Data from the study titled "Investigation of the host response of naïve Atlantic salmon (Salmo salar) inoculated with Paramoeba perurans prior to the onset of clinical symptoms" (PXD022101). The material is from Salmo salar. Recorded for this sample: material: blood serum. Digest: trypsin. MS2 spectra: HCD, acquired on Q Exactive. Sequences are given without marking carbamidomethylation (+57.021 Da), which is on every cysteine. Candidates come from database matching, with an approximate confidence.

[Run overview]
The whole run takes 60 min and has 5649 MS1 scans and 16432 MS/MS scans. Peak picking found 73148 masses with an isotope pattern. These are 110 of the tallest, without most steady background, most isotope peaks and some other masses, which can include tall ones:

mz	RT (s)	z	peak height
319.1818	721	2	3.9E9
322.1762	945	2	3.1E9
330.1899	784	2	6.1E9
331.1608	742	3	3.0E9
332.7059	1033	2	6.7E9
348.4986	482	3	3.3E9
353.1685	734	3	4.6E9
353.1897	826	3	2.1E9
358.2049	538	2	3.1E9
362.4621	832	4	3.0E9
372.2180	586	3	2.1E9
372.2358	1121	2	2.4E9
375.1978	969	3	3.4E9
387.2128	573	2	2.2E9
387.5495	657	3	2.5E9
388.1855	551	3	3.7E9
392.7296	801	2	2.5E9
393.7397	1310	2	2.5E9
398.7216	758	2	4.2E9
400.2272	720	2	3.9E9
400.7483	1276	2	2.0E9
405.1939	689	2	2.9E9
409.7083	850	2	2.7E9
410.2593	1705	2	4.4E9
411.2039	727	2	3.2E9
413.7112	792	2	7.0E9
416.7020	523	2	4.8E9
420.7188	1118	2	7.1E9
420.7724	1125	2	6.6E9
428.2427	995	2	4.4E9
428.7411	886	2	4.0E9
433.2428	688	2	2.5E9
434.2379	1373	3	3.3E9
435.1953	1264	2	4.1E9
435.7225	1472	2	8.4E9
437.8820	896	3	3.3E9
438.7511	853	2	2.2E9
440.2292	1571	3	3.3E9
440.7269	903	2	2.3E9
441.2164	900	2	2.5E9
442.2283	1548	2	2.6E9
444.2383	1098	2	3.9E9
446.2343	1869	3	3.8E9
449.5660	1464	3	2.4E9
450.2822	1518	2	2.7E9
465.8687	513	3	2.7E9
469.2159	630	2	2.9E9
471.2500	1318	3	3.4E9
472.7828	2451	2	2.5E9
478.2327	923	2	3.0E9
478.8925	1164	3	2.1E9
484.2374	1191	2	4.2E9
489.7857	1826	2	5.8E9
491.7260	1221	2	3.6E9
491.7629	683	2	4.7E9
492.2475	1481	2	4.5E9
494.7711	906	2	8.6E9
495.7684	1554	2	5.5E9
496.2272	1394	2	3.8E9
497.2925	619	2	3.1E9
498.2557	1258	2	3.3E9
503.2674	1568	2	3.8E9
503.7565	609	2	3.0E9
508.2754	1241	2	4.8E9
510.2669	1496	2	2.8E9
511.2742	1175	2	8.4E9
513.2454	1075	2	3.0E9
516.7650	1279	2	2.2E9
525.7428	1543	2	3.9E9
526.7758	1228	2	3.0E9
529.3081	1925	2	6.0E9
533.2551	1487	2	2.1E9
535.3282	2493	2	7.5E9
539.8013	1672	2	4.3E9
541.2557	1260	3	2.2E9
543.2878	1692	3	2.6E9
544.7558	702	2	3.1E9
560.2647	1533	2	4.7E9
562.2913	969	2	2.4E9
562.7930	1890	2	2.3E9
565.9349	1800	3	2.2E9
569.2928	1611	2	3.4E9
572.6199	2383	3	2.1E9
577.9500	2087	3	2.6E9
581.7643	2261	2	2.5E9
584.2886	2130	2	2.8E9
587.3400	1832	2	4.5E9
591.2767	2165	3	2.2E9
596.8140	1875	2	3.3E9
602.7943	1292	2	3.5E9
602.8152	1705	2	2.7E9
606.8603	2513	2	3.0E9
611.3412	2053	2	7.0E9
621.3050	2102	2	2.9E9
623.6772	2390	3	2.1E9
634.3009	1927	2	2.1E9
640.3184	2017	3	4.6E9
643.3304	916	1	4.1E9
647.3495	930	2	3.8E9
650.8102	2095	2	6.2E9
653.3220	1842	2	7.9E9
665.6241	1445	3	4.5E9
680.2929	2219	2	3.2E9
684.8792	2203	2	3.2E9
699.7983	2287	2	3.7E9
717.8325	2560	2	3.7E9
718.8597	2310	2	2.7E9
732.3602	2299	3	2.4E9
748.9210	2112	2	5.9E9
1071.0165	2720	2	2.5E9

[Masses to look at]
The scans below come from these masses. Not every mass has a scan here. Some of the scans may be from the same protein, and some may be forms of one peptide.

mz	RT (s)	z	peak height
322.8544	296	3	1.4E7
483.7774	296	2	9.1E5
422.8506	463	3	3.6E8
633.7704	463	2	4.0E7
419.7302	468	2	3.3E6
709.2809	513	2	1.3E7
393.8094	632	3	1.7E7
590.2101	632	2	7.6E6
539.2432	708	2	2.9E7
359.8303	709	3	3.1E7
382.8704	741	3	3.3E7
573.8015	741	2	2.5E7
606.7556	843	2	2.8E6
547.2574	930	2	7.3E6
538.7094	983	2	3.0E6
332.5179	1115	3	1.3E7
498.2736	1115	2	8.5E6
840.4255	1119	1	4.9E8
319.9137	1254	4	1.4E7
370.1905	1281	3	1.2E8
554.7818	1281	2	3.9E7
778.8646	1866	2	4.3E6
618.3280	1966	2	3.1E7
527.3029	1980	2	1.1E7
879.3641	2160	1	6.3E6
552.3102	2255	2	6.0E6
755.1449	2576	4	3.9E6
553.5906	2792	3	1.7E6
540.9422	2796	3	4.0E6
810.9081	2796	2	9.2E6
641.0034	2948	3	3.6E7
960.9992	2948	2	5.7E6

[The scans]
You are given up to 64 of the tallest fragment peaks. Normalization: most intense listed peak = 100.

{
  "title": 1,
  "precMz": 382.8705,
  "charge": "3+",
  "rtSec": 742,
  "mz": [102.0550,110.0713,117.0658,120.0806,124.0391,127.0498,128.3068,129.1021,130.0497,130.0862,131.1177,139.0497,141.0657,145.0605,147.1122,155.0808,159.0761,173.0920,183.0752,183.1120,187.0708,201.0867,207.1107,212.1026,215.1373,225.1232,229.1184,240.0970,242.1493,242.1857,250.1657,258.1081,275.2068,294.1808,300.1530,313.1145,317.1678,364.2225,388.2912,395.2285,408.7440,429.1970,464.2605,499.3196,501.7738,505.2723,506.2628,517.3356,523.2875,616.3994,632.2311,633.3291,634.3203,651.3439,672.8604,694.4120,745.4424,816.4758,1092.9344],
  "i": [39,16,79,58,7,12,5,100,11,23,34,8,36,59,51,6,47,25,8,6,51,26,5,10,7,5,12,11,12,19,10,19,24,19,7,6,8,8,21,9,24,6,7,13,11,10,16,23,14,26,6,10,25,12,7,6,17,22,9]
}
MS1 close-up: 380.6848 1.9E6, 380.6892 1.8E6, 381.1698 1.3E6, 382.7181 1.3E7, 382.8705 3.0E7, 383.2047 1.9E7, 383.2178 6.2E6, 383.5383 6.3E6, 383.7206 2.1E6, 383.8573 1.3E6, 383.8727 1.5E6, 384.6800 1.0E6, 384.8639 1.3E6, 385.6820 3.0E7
Potential peptides:
* GSGEAEVELKK (99%)
Ions assigned: immonium E 102.0550; a2 117.0658; b2-H2O 127.0498; y1-H2O 129.1021; y1-NH3 130.0862; b2 145.0605; y1 147.1122; int. GEA-H2O 240.0970; y4-H2O^2 250.1657; int. GEA 258.1081; y2 275.2068; int. AEV 300.1530; b4-H2O 313.1145; y6-H2O^2 364.2225; y3 388.2912; y7^2 408.7440; int. EAEV 429.1970; y8-H2O^2 464.2605; y4-H2O 499.3196; y9^2 501.7738; y4 517.3356; y5 616.3994; y6 745.4424; y7 816.4758

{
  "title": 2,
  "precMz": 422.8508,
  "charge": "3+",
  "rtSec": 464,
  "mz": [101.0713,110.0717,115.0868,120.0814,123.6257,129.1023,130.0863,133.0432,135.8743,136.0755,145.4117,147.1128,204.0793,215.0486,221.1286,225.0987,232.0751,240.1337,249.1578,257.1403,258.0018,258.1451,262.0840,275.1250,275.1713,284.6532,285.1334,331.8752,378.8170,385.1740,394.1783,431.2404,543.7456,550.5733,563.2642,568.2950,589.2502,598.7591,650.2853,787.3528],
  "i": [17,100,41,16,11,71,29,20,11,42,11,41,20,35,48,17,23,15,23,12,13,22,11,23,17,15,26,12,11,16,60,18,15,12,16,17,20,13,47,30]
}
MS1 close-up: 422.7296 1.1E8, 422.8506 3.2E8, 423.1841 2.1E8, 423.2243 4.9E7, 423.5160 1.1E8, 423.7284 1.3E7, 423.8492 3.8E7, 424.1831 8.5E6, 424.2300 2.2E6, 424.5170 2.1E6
Potential peptides:
* ACTFHSCQQK (99%)
Ions assigned: immonium Q 101.0713; immonium H 110.0717; immonium F 120.0814; y1-H2O 129.1023; y1-NH3 130.0863; immonium C(cam) 133.0432; y1 147.1128; a2 204.0793; int. HS 225.0987; b2 232.0751; int. FH-CO 257.1403; y2-NH3 258.1451; int. CT 262.0840; y2 275.1713; int. FH 285.1334; y6-H2O^2 385.1740; y6^2 394.1783; y4 563.2642; y9-H2O^2 589.2502; y5 650.2853; y6 787.3528

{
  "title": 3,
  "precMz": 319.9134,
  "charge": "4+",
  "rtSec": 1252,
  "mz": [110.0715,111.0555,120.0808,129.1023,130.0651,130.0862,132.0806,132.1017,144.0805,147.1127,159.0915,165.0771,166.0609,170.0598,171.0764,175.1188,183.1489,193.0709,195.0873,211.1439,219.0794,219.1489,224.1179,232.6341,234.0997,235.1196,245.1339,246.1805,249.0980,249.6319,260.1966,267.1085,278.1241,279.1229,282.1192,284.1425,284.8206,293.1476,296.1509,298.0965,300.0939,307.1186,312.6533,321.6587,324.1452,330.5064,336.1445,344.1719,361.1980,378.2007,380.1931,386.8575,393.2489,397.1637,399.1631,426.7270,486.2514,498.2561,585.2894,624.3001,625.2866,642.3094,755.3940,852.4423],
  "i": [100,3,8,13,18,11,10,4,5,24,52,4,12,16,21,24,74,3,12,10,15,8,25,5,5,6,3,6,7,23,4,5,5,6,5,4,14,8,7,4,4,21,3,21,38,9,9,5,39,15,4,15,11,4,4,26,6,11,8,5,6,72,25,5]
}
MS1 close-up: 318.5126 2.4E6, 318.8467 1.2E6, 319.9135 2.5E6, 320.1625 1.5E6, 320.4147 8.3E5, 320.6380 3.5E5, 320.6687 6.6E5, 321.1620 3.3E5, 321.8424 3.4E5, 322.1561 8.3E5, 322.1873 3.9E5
Potential peptides:
* LEPASSGLMDTR (50%)
Ions assigned: y1 175.1188; b5 498.2561; b6 585.2894; b7-H2O 624.3001; b7 642.3094; b8 755.3940

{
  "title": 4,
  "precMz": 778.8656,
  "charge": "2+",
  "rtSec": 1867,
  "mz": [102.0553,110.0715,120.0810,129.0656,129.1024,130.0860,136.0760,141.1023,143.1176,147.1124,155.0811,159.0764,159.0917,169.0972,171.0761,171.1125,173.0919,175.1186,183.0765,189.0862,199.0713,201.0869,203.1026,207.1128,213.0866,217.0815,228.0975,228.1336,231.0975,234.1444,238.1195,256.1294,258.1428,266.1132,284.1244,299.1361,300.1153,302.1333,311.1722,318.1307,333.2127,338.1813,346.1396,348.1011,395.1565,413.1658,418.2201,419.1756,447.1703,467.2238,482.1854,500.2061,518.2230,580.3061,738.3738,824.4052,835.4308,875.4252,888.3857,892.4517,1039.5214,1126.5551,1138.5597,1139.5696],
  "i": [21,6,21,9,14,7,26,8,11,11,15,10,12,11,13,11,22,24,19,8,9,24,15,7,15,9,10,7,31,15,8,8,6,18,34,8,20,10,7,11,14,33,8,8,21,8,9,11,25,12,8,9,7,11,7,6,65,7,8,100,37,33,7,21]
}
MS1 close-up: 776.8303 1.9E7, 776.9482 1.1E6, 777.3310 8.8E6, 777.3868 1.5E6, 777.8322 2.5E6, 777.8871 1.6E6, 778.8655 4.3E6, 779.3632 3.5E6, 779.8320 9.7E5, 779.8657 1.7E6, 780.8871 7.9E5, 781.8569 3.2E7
Potential peptides:
* EATESFGPGTIEYR (99%)
Ions assigned: a1 102.0553; immonium F 120.0810; immonium Y 136.0760; int. GP 155.0811; int. GT 159.0764; a2 173.0919; y1 175.1186; b2-H2O 183.0765; int. ES-CO 189.0862; int. ES-H2O 199.0713; b2 201.0869; int. TE-CO 203.1026; int. TE-H2O 213.0866; int. ES 217.0815; int. TE 231.0975; int. PGT-H2O 238.1195; int. PGT 256.1294; b3-H2O 284.1244; b3 302.1333; int. TES 318.1307; y2 338.1813; b4-H2O 413.1658; y7^2 418.2201; y3 467.2238; y4 580.3061; y6 738.3738; y7 835.4308; y8-NH3 875.4252; y8 892.4517; y9 1039.5214; y10 1126.5551

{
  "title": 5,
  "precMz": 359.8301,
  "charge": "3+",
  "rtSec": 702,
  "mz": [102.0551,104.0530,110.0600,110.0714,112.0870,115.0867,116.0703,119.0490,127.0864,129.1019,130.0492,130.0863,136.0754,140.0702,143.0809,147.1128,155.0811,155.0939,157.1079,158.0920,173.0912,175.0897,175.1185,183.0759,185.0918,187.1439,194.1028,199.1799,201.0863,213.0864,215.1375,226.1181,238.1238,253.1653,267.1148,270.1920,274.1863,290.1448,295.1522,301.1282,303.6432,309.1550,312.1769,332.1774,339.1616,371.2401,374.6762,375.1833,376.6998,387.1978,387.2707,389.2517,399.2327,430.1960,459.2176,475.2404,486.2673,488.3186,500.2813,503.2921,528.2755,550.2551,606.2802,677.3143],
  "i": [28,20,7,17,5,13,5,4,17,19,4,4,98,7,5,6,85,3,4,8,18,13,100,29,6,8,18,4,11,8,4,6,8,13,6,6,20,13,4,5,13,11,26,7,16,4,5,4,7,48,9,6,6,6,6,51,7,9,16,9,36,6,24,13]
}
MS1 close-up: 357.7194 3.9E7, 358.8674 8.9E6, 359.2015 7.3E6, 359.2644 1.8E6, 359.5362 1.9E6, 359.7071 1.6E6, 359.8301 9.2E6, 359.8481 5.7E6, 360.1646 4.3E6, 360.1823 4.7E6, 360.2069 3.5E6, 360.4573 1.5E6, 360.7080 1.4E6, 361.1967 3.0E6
Potential peptides:
* EAEAAMYHR (99%)
Ions assigned: a1 102.0551; immonium M 104.0530; immonium H 110.0714; immonium R-NH3 112.0870; int. AA-CO 115.0867; immonium Y 136.0754; int. AA 143.0809; y1-H2O 157.1079; y1-NH3 158.0920; a2 173.0912; y1 175.1185; b2-H2O 183.0759; b2 201.0863; y3^2 238.1238; y2-NH3 295.1522; int. YH 301.1282; y4^2 303.6432; y2 312.1769; y5^2 339.1616; y6^2 374.6762; y7-H2O^2 430.1960; y3 475.2404; y4 606.2802; y5 677.3143

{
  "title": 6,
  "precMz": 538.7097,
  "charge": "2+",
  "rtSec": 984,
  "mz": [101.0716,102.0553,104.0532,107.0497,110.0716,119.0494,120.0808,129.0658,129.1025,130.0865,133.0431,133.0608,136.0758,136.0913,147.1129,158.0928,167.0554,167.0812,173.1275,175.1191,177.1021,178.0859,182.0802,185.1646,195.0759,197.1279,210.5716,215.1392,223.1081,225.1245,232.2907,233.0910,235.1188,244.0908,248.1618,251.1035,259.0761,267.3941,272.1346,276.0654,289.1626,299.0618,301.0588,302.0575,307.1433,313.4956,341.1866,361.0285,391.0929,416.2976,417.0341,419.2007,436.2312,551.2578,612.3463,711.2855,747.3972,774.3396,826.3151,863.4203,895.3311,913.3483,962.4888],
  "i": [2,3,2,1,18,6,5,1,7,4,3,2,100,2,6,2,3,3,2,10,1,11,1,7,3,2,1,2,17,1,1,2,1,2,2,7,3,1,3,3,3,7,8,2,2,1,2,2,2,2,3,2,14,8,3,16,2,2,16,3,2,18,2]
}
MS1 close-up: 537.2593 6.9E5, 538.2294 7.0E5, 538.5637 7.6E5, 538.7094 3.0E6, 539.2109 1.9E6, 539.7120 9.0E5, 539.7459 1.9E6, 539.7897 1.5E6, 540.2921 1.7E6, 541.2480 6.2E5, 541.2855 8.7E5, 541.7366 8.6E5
Potential peptides:
* YSDCDFNR (99%)
Ions assigned: immonium F 120.0808; immonium C(cam) 133.0431; immonium Y 136.0758; y1-NH3 158.0928; y1 175.1191; a2 223.1081; b2-H2O 233.0910; b2 251.1035; y2-NH3 272.1346; int. DC 276.0654; y2 289.1626; int. DCD 391.0929; y3-NH3 419.2007; y3 436.2312; y4 551.2578; y5 711.2855; y6 826.3151; y7-H2O 895.3311; y7 913.3483

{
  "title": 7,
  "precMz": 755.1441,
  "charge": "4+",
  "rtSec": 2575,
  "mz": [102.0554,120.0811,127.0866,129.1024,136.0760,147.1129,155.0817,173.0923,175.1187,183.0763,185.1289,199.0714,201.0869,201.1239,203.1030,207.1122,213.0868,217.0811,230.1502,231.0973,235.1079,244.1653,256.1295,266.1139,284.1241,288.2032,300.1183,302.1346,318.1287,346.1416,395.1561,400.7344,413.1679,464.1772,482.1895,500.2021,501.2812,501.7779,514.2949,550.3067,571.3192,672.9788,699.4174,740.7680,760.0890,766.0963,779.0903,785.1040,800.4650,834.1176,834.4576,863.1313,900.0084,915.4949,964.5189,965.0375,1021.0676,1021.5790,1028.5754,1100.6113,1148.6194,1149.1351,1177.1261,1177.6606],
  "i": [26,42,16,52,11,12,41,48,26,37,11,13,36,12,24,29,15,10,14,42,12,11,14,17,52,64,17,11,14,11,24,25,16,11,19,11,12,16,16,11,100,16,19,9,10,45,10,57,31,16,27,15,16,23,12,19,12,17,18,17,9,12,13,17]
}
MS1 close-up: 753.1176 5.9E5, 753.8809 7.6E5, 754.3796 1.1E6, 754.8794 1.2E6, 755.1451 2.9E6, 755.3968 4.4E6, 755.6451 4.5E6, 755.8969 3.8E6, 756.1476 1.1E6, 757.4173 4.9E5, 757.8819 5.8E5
Compared with scan 4, the neutral mass is about 1460.83 Da heavier. Recurring here: that scan's b2, b3 and y1. Moved by the same mass, divided by the ion's charge: scan 4's y7^2 to 1148.6194 (y21^2 here).
Potential peptides:
* EATESFGPGTIEYRPVAIALDTKGPEIR (99%)
Ions assigned: a1 102.0554; immonium F 120.0811; int. GP-CO 127.0866; immonium Y 136.0760; int. GP 155.0817; a2 173.0923; y1 175.1187; b2-H2O 183.0763; int. AI 185.1289; int. ES-H2O 199.0714; b2 201.0869; int. TE-CO 203.1030; int. SF-CO 207.1122; int. TE-H2O 213.0868; int. ES 217.0811; int. TK 230.1502; int. TE 231.0973; int. SF 235.1079; int. PGT 256.1295; b3-H2O 284.1241; y2 288.2032; int. TES-H2O 300.1183; b3 302.1346; int. TES 318.1287; y7^2 400.7344; b4-H2O 413.1679; b5-H2O 500.2021; y4 514.2949; y10^2 550.3067; y5 571.3192; y6 699.4174; y21^3 766.0963; y22^3 785.1040; y7 800.4650; y23^3 834.1176; y23^3 13C 834.4576; y24^3 863.1313; y16^2 900.0084; y8 915.4949; y17^2 964.5189; y18^2 1021.0676; y9 1028.5754; y21^2 1148.6194; y22^2 1177.1261

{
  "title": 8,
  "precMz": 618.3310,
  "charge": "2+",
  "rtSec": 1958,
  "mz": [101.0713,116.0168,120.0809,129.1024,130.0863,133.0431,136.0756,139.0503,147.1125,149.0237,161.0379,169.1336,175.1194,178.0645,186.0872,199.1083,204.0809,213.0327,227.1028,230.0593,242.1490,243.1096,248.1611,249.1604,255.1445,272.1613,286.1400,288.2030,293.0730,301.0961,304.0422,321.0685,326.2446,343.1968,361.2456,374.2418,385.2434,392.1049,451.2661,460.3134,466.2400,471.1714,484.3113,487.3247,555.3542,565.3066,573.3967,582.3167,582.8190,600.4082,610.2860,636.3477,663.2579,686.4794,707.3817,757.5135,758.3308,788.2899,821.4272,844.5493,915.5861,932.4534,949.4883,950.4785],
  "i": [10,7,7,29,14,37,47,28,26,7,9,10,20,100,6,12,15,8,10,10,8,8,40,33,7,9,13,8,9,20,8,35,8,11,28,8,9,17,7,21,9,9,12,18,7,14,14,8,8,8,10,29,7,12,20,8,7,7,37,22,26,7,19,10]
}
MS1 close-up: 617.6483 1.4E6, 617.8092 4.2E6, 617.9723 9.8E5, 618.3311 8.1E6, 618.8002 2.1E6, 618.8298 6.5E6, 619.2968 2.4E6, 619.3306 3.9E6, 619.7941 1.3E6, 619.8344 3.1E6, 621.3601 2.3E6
Potential peptides:
* CCASAIIVLTK (99%)
Ions assigned: y1-H2O 129.1024; y1-NH3 130.0863; a1 133.0431; y1 147.1125; y2 248.1611; int. SAI 272.1613; a2 293.0730; b2 321.0685; int. IIV 326.2446; int. ASAI 343.1968; y3 361.2456; int. SAII 385.2434; b3 392.1049; y4 460.3134; y5 573.3967; b6 663.2579; y6 686.4794; y7 757.5135; b7-H2O 758.3308; y8 844.5493; y9 915.5861

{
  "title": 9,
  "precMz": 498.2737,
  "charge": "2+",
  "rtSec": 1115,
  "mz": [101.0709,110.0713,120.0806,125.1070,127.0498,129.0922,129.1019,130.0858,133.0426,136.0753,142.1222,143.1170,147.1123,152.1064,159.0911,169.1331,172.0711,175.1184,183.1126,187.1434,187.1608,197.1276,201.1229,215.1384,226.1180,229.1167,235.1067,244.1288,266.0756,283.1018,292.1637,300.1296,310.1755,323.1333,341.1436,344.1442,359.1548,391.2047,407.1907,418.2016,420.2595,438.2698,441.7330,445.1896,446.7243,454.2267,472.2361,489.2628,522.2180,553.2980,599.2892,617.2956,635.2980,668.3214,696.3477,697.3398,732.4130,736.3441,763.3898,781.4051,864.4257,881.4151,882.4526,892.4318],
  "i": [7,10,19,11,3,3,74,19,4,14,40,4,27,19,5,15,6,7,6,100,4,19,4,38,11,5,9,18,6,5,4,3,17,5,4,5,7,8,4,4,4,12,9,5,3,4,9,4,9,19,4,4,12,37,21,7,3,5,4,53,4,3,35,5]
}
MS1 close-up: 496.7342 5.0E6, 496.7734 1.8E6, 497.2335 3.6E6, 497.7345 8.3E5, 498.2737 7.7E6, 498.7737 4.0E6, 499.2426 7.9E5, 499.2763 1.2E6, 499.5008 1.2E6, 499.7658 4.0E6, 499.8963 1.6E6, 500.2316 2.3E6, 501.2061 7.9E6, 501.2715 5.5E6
Potential peptides:
* LTLDDKYK (99%)
Ions assigned: y1-H2O 129.1019; y1-NH3 130.0858; immonium Y 136.0753; y1 147.1123; a2 187.1434; b2-H2O 197.1276; int. LD-CO 201.1229; b2 215.1384; int. LD 229.1167; int. DK 244.1288; y2-H2O 292.1637; y2 310.1755; int. LDD 344.1442; int. DDK 359.1548; y6^2 391.2047; int. DKY 407.1907; y3-H2O 420.2595; y3 438.2698; y7^2 441.7330; int. TLDD 445.1896; int. LDDK 472.2361; p-H2O^2 489.2628; int. DDKY 522.2180; y4 553.2980; y5 668.3214; y6-H2O 763.3898; y6 781.4051; y7 882.4526

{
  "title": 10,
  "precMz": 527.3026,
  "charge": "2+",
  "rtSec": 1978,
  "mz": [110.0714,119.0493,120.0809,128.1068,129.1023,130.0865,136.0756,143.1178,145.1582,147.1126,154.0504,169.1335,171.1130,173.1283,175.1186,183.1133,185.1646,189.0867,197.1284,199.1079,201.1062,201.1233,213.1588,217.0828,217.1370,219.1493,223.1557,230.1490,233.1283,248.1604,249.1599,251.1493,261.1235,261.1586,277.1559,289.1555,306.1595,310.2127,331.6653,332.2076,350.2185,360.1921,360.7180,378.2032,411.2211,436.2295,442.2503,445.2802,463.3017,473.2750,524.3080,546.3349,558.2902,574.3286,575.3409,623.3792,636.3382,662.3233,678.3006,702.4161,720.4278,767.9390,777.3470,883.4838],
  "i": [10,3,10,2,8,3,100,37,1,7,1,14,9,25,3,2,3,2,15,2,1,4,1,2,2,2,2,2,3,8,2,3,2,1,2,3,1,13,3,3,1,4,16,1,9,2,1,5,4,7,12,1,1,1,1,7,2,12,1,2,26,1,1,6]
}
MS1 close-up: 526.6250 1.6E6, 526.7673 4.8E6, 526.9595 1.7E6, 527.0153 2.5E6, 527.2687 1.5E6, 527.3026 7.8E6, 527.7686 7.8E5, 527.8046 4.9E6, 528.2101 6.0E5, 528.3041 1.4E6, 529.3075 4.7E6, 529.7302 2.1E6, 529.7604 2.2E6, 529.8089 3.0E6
Potential peptides:
* GIYPVLYTK (99%)
Ions assigned: y1-H2O 129.1023; y1-NH3 130.0865; immonium Y 136.0756; a2 143.1178; y1 147.1126; int. PV-CO 169.1335; b2 171.1130; int. VL-CO 185.1646; int. PV 197.1284; int. VL 213.1588; y2-H2O 230.1490; int. YP-CO 233.1283; y2 248.1604; int. IY-CO 249.1599; int. YP 261.1235; int. IY 277.1559; int. PVL 310.2127; int. YPV 360.1921; y6^2 360.7180; int. LYT 378.2032; y3 411.2211; y7^2 442.2503; int. IYPV 473.2750; y4 524.3080; y5 623.3792; y6-H2O 702.4161; y6 720.4278; y7 883.4838

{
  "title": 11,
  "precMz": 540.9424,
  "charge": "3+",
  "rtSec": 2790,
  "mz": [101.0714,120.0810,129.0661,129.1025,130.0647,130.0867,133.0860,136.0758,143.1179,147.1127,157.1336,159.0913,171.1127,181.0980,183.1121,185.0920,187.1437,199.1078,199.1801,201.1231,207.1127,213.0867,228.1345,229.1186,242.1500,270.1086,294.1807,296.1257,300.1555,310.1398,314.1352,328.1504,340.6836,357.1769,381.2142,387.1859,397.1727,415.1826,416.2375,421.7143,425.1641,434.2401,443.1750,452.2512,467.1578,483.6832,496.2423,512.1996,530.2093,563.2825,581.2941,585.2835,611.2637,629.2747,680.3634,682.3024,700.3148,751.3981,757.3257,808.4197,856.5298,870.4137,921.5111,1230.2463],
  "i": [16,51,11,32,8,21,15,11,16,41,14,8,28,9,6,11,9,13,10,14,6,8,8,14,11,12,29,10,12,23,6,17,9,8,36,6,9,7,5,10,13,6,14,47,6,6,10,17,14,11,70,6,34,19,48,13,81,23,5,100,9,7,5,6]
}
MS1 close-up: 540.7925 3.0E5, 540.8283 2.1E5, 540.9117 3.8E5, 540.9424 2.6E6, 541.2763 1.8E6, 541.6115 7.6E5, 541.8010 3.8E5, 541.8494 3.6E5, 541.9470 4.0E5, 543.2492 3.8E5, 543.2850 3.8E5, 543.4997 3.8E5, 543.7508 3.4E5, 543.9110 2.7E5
Potential peptides:
* DPTESVAIGAVEASFK (99%)
Ions assigned: int. GA-CO 101.0714; immonium F 120.0810; int. GA 129.0661; y1-H2O 129.1025; y1-NH3 130.0867; int. VA-CO 143.1179; y1 147.1127; int. VA 171.1127; int. PT-H2O 181.0980; a2 185.0920; int. PT 199.1078; int. VE-CO 201.1231; b2 213.0867; int. GAV 228.1345; int. VE 229.1186; int. AIG 242.1500; y2 294.1807; b3-H2O 296.1257; int. AVE 300.1555; int. PTE-H2O 310.1398; b3 314.1352; int. PTE 328.1504; y6^2 340.6836; int. GAVE 357.1769; y3 381.2142; int. ESVA 387.1859; a4 415.1826; b4-H2O 425.1641; y4-H2O 434.2401; b4 443.1750; y4 452.2512; b5-H2O 512.1996; b5 530.2093; y5-H2O 563.2825; y5 581.2941; int. PTESVA 585.2835; b6-H2O 611.2637; b6 629.2747; y6 680.3634; b7-H2O 682.3024; b7 700.3148; y7 751.3981; y8 808.4197; b9 870.4137; y9 921.5111

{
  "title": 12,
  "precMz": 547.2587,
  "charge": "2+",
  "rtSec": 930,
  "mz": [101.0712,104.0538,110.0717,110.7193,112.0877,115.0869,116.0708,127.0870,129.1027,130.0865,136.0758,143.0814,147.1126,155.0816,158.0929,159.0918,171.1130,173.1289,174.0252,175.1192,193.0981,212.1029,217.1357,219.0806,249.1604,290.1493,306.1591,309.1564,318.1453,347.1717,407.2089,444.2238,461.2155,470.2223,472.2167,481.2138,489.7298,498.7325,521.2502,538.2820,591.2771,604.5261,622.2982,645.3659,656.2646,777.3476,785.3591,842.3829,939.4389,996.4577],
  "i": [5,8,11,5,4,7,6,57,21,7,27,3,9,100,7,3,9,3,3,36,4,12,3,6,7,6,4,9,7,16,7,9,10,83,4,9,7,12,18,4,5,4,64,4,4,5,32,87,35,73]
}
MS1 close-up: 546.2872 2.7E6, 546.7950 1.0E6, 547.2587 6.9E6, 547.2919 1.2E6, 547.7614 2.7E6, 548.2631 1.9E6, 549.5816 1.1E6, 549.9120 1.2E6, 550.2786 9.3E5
Potential peptides:
* PGPGYTNTMR (99%)
Ions assigned: immonium M 104.0538; immonium R-NH3 112.0877; a2 127.0870; immonium Y 136.0758; b2 155.0816; y1-NH3 158.0929; y1 175.1192; int. GPG 212.1029; y2 306.1591; b4 309.1564; int. PGY 318.1453; y3 407.2089; a5 444.2238; y8-H2O^2 461.2155; y8^2 470.2223; b5 472.2167; y9-H2O^2 489.7298; y9^2 498.7325; y4 521.2502; y5 622.2982; y6 785.3591; y7 842.3829; y8 939.4389; y9 996.4577

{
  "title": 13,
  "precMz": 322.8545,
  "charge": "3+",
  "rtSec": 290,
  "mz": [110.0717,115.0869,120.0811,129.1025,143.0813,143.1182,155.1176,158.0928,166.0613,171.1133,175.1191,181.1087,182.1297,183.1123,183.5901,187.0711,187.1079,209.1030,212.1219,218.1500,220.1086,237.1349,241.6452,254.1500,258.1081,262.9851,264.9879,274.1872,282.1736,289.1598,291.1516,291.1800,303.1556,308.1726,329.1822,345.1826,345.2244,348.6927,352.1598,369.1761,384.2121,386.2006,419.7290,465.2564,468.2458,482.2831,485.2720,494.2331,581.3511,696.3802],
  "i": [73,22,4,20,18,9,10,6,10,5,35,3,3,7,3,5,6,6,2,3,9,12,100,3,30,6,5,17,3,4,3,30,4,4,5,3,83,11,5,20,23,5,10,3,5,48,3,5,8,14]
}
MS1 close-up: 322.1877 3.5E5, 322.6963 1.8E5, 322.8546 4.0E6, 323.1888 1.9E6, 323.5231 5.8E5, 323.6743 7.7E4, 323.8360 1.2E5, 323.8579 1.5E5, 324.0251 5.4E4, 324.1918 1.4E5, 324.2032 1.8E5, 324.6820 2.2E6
Potential peptides:
* KAADVHAVR (99%)
Ions assigned: immonium H 110.0717; int. AA-CO 115.0869; int. AA 143.0813; int. AV-CO 143.1182; y1-NH3 158.0928; int. AV 171.1133; y1 175.1191; int. HA-CO 181.1087; b2-H2O 182.1297; b2-NH3 183.1123; int. AD 187.0711; int. HA 209.1030; int. VH 237.1349; y4^2 241.6452; b3-NH3 254.1500; int. AAD 258.1081; y2 274.1872; y5^2 291.1800; b6-NH3^2 303.1556; int. VHA 308.1726; y3 345.2244; y6^2 348.6927; int. DVH 352.1598; b4-NH3 369.1761; y7^2 384.2121; b4 386.2006; y8^2 419.7290; y4-NH3 465.2564; b5-NH3 468.2458; y4 482.2831; b5 485.2720; y5 581.3511; y6 696.3802

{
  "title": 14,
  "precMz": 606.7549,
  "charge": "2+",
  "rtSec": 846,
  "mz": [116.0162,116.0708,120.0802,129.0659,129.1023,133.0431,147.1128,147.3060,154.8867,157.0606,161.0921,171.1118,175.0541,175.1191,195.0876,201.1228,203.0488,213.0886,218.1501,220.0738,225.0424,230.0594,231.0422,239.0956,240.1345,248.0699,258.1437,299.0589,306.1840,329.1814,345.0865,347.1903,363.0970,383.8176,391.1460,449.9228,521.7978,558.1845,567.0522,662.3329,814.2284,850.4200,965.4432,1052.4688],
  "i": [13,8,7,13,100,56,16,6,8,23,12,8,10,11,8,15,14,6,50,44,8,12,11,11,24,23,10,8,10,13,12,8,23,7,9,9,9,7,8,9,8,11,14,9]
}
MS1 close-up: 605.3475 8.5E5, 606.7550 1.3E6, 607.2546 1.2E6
Potential peptides:
* CSDSTSDLEKA (99%)
Ions assigned: a1 133.0431; y2-NH3 201.1228; y2 218.1501; a2 220.0738; b2-H2O 230.0594; int. EK-H2O 240.1345; b2 248.0699; int. EK 258.1437; y3-H2O 329.1814; b3-H2O 345.0865; y3 347.1903; b3 363.0970; int. SDST 391.1460; y6 662.3329; y8 850.4200; y9 965.4432; y10 1052.4688

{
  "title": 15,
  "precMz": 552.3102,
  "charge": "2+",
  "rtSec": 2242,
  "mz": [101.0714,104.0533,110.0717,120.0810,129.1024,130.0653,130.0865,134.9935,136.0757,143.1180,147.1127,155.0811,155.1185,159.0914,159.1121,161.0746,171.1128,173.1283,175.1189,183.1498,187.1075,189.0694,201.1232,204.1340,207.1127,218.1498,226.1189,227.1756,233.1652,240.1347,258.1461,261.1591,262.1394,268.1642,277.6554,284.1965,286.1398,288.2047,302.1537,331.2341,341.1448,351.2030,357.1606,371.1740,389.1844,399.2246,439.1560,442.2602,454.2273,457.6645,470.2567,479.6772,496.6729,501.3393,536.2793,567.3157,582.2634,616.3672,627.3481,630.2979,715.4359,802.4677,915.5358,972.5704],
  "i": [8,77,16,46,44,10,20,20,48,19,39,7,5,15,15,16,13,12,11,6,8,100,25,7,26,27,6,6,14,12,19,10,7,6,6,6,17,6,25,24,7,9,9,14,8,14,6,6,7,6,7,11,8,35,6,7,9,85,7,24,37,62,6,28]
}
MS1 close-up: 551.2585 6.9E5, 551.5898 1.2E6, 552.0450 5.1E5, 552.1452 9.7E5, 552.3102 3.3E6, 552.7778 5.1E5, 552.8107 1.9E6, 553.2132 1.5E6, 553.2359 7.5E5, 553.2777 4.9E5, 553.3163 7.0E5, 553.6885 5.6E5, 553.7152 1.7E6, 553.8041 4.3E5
Potential peptides:
* MGIKHRFSK (95%)
Ions assigned: immonium M 104.0533; immonium H 110.0717; immonium F 120.0810; y1-H2O 129.1024; y1-NH3 130.0865; y1 147.1127; a2 161.0746; b2 189.0694; b4-NH3^2 207.1127; b3 302.1537; b8-H2O^2 470.2567; y6 802.4677; y8 972.5704

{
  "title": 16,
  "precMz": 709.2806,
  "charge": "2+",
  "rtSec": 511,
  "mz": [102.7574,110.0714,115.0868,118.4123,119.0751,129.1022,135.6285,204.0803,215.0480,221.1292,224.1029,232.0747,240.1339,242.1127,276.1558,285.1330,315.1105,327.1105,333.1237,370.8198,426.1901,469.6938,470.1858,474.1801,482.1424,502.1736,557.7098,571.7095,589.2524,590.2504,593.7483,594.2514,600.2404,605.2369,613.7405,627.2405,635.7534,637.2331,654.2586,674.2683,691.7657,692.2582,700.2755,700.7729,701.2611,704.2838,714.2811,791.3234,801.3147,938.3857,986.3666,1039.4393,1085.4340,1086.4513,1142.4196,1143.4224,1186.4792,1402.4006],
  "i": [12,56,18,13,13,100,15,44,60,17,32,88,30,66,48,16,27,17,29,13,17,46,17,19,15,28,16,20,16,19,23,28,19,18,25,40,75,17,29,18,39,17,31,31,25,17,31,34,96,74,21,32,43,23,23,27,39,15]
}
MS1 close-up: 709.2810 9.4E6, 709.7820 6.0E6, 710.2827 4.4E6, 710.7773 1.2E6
Potential peptides: not identified

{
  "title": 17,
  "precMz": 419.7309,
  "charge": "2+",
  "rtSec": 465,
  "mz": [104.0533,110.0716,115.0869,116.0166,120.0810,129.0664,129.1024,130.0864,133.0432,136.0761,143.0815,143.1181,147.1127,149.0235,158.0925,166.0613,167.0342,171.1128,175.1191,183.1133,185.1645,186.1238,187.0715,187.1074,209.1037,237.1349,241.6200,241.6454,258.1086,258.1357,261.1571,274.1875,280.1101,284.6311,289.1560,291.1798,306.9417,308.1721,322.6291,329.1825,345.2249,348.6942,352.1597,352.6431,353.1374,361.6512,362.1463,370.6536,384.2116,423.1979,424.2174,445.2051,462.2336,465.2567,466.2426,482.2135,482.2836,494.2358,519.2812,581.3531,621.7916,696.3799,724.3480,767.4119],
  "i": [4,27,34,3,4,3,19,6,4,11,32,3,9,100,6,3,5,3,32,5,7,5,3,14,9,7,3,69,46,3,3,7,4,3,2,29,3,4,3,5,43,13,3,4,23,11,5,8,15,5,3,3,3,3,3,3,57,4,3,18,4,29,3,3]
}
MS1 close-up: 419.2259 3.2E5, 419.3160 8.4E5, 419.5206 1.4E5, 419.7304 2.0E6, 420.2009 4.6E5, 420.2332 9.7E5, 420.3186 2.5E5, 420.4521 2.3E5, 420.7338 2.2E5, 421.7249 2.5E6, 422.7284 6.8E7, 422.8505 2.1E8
Relative to scan 13, this peptide measures about 128.09 Da lighter. The peaks in common include scan 13's y3, y4, y4^2, y5, y5^2, y6, y6^2 and y7^2. Shifted by that mass: that scan's b4 to 258.1086 (b3 here).
Potential peptides:
* AADVHAVR (99%)
Ions assigned: immonium H 110.0716; a2 115.0869; b2 143.0815; int. AV-CO 143.1181; y1-NH3 158.0925; int. AV 171.1128; y1 175.1191; int. AD 187.0715; int. HA 209.1037; int. VH 237.1349; y4^2 241.6454; b3 258.1086; y2 274.1875; y5^2 291.1798; int. VHA 308.1721; y3 345.2249; y6^2 348.6942; int. DVH 352.1597; y7^2 384.2116; int. ADVH 423.1979; y4-NH3 465.2567; a5 466.2426; y4 482.2836; b5 494.2358; y5 581.3531; y6 696.3799; y7 767.4119

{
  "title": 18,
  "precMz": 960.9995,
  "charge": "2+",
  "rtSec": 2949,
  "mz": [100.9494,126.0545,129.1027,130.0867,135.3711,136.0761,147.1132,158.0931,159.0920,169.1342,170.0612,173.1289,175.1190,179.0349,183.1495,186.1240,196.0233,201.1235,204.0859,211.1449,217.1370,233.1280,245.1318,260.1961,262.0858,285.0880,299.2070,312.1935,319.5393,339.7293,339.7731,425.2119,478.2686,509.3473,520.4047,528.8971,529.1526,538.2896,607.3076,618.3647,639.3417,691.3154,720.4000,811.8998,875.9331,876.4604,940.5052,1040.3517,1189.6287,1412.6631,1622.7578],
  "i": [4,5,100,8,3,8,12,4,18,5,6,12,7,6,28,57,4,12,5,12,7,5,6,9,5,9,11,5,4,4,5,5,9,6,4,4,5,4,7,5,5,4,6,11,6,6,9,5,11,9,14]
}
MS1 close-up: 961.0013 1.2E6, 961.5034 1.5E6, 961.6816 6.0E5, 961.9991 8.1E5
Potential peptides:
* IGKPITCATQMLESMIK (99%)
Ions assigned: y1-H2O 129.1027; y1-NH3 130.0867; y1 147.1132; y2 260.1961; b3 299.2070; y4 478.2686; b5 509.3473; y5 607.3076; y6 720.4000; y14^2 811.8998; y15^2 875.9331; y12 1412.6631

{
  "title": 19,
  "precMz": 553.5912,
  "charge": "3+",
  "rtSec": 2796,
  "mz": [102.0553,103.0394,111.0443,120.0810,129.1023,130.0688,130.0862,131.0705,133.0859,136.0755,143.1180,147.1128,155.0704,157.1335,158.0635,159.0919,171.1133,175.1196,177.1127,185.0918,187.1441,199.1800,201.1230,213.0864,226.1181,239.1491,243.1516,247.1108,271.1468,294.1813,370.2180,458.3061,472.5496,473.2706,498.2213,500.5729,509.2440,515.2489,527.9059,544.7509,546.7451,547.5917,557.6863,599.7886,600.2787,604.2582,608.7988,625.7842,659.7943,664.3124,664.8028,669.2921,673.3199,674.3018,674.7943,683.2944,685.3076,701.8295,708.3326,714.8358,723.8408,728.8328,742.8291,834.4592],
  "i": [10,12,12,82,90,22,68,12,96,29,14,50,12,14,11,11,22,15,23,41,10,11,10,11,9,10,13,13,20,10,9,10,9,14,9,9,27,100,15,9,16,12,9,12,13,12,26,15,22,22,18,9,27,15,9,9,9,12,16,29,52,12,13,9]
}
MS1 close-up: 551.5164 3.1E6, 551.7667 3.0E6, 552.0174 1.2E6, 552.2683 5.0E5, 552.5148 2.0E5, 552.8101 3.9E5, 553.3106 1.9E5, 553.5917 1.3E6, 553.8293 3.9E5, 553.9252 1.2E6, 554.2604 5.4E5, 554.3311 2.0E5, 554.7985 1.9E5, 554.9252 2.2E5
Potential peptides: unknown

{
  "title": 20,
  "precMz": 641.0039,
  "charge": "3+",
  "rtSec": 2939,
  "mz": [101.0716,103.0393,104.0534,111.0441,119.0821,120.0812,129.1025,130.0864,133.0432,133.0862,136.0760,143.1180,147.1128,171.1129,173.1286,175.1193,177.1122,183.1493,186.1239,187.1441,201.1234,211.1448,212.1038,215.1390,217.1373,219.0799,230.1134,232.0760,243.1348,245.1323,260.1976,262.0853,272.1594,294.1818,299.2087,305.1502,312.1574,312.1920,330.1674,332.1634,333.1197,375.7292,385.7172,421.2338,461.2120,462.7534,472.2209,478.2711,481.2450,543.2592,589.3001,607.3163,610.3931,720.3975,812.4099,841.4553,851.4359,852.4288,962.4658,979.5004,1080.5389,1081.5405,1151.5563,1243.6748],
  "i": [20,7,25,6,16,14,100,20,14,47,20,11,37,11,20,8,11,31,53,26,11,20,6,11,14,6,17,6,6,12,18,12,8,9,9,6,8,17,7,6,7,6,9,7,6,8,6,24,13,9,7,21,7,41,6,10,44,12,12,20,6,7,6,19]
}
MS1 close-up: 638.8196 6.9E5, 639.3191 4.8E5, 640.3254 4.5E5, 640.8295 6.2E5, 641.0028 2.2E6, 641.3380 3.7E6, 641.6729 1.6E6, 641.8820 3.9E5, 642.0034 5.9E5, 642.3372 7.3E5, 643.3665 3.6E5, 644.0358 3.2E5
Same neutral mass as scan 18, at another charge and at about the same time. The peaks in common include that scan's b3, y1, y2, y4, y5 and y6.
Potential peptides:
* IGKPITCATQMLESMIK (99%)
Ions assigned: immonium Q 101.0716; immonium M 104.0534; y1-H2O 129.1025; y1-NH3 130.0864; immonium C(cam) 133.0432; a2 143.1180; y1 147.1128; b2 171.1129; y2 260.1976; int. PIT-H2O 294.1818; b3 299.2087; int. LES-H2O 312.1574; int. PIT 312.1920; int. LES 330.1674; int. SMI 332.1634; b7^2 385.7172; b8^2 421.2338; b9-H2O^2 462.7534; int. PITC 472.2209; y4 478.2711; y8-H2O^2 481.2450; int. PITCA 543.2592; y5-H2O 589.3001; y5 607.3163; b6 610.3931; y6 720.3975; b8 841.4553; y7 851.4359; y8-NH3 962.4658; y8 979.5004; y9 1080.5389; y9 13C 1081.5405

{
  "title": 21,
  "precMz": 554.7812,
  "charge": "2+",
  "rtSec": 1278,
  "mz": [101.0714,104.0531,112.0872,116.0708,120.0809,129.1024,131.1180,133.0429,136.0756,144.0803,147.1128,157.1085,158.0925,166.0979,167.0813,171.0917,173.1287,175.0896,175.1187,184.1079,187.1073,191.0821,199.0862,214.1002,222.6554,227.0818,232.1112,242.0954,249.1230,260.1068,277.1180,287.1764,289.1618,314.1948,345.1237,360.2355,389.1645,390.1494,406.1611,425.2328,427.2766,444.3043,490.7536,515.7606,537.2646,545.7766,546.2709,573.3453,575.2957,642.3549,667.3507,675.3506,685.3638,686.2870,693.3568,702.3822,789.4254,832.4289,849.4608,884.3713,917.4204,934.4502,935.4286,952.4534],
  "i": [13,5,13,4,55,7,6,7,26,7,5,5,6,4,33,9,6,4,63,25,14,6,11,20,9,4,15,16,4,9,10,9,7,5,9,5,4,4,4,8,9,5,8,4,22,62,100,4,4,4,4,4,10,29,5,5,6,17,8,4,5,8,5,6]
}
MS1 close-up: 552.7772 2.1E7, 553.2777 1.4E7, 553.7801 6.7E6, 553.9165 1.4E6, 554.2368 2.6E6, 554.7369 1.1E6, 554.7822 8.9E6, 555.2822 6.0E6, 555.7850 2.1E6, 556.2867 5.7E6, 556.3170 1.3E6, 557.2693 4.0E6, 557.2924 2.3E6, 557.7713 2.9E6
Potential peptides:
* QMFEEIRR (99%)
Ions assigned: a1 101.0714; immonium M 104.0531; immonium R-NH3 112.0872; immonium F 120.0809; y1-H2O 157.1085; y1-NH3 158.0925; y1 175.1187; a2 232.1112; b2-H2O 242.0954; int. FE-CO 249.1230; b2 260.1068; int. FE 277.1180; y4^2 287.1764; y2-NH3 314.1948; b3-H2O 389.1645; b3-NH3 390.1494; int. FEE 406.1611; y6^2 425.2328; y3-NH3 427.2766; y3 444.3043; y7^2 490.7536; p-H2O^2 545.7766; p-NH3^2 546.2709; y4 573.3453; y5-NH3 685.3638; y5 702.3822; y6-NH3 832.4289; y6 849.4608; b7-NH3 917.4204; b7 934.4502

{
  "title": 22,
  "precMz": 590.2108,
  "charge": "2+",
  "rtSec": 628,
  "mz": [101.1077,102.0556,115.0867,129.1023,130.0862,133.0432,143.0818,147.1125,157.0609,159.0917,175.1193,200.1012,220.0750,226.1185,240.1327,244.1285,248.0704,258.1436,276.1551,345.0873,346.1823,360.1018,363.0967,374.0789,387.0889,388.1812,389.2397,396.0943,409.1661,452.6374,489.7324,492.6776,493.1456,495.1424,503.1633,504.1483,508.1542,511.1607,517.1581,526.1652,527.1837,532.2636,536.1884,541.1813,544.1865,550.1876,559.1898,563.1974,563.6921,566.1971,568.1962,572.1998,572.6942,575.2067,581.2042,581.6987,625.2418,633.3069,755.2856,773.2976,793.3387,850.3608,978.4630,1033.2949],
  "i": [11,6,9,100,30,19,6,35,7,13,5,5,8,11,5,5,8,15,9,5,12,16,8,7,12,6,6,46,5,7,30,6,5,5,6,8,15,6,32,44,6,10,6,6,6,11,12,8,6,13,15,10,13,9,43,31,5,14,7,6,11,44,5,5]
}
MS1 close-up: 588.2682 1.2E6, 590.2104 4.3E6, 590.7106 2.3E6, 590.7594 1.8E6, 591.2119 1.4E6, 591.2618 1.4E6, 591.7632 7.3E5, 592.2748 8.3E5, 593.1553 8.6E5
Potential peptides:
* CSDSTSDLEK, carrying a calcium ion in place of two protons (+37.947 Da) at an undetermined site (90%)
Ions assigned: immonium K 101.1077; immonium E 102.0556; y1-H2O 129.1023; y1-NH3 130.0862; a1 133.0432; y1 147.1125; a2 220.0750; b2 248.0704; y2-H2O 258.1436; y2 276.1551; b3-H2O 345.0873; b3 363.0967; y3 389.2397; y7^2 409.1661; p-H2O^2 581.2042; p-NH3^2 581.6987

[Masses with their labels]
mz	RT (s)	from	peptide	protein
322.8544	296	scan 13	KAADVHAVR	Pyruvate kinase (B5DGU1)
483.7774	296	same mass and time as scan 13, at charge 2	KAADVHAVR	Pyruvate kinase (B5DGU1)
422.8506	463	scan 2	ACTFHSCQQK	tf1 (or a close relative)
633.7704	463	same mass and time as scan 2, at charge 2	ACTFHSCQQK	tf1 (or a close relative)
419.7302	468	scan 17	AADVHAVR	Pyruvate kinase (B5DGU1)
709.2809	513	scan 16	unlabelled	-
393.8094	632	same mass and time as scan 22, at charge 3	CSDSTSDLEK with a calcium ion in place of two protons (+37.947 Da) (unlocalised)	tf1 (or a close relative)
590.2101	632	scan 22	CSDSTSDLEK and a calcium ion in place of two protons (+37.947 Da), position not fixed by the fragments	tf1 (or a close relative)
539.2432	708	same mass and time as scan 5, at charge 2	EAEAAMYHR	Pyruvate kinase (B5DGU1)
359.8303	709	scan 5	EAEAAMYHR	Pyruvate kinase (B5DGU1)
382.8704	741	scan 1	GSGEAEVELKK	Pyruvate kinase (B5DGU1)
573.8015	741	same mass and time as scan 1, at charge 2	GSGEAEVELKK	Pyruvate kinase (B5DGU1)
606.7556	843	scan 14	CSDSTSDLEKA	tf1 (or a close relative)
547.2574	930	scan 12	PGPGYTNTMR	Pyruvate kinase (B5DGU1)
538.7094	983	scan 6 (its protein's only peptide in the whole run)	YSDCDFNR	CD59 (rests on one peptide)
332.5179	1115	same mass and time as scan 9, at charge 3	LTLDDKYK	Pyruvate kinase (B5DGU1)
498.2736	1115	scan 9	LTLDDKYK	Pyruvate kinase (B5DGU1)
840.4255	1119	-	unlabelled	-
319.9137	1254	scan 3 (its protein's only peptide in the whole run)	LEPASSGLMDTR (only a guess)	epha2b, if the peptide is right (rests on one peptide)
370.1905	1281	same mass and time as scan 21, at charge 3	QMFEEIRR	Pyruvate kinase (B5DGU1)
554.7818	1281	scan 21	QMFEEIRR	Pyruvate kinase (B5DGU1)
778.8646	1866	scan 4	EATESFGPGTIEYR	Pyruvate kinase (B5DGU1)
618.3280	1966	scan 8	CCASAIIVLTK	Pyruvate kinase (B5DGU1)
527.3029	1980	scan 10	GIYPVLYTK	Pyruvate kinase (B5DGU1)
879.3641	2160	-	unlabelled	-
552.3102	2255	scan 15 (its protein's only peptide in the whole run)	MGIKHRFSK	Parathyroid hormone 2 receptor (A0ABM3DYF8) (rests on one peptide)
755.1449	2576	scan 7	EATESFGPGTIEYRPVAIALDTKGPEIR	Pyruvate kinase (B5DGU1)
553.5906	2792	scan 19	unlabelled	-
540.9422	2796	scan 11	DPTESVAIGAVEASFK	Pyruvate kinase (B5DGU1)
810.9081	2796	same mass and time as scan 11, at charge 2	DPTESVAIGAVEASFK	Pyruvate kinase (B5DGU1)
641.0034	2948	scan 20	IGKPITCATQMLESMIK	Pyruvate kinase (B5DGU1)
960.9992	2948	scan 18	IGKPITCATQMLESMIK	Pyruvate kinase (B5DGU1)

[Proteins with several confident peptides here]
- Scans 1, 4, 5, 7, 8, 9, 10, 11, 12, 13, 17, 18, 20 and 21: 13 peptides of Pyruvate kinase (pk, B5DGU1). These scans cover residues 92-119, 125-135, 141-148, 246-254, 319-335, 383-399, 406-432, 467-475 and 516-525 of its 530 residues.
- Scans 2, 14 and 22: 3 peptides of Serotransferrin-1 (tf1, P80426). These scans cover residues 670-689 of its 690 residues. Each could also come from a close relative.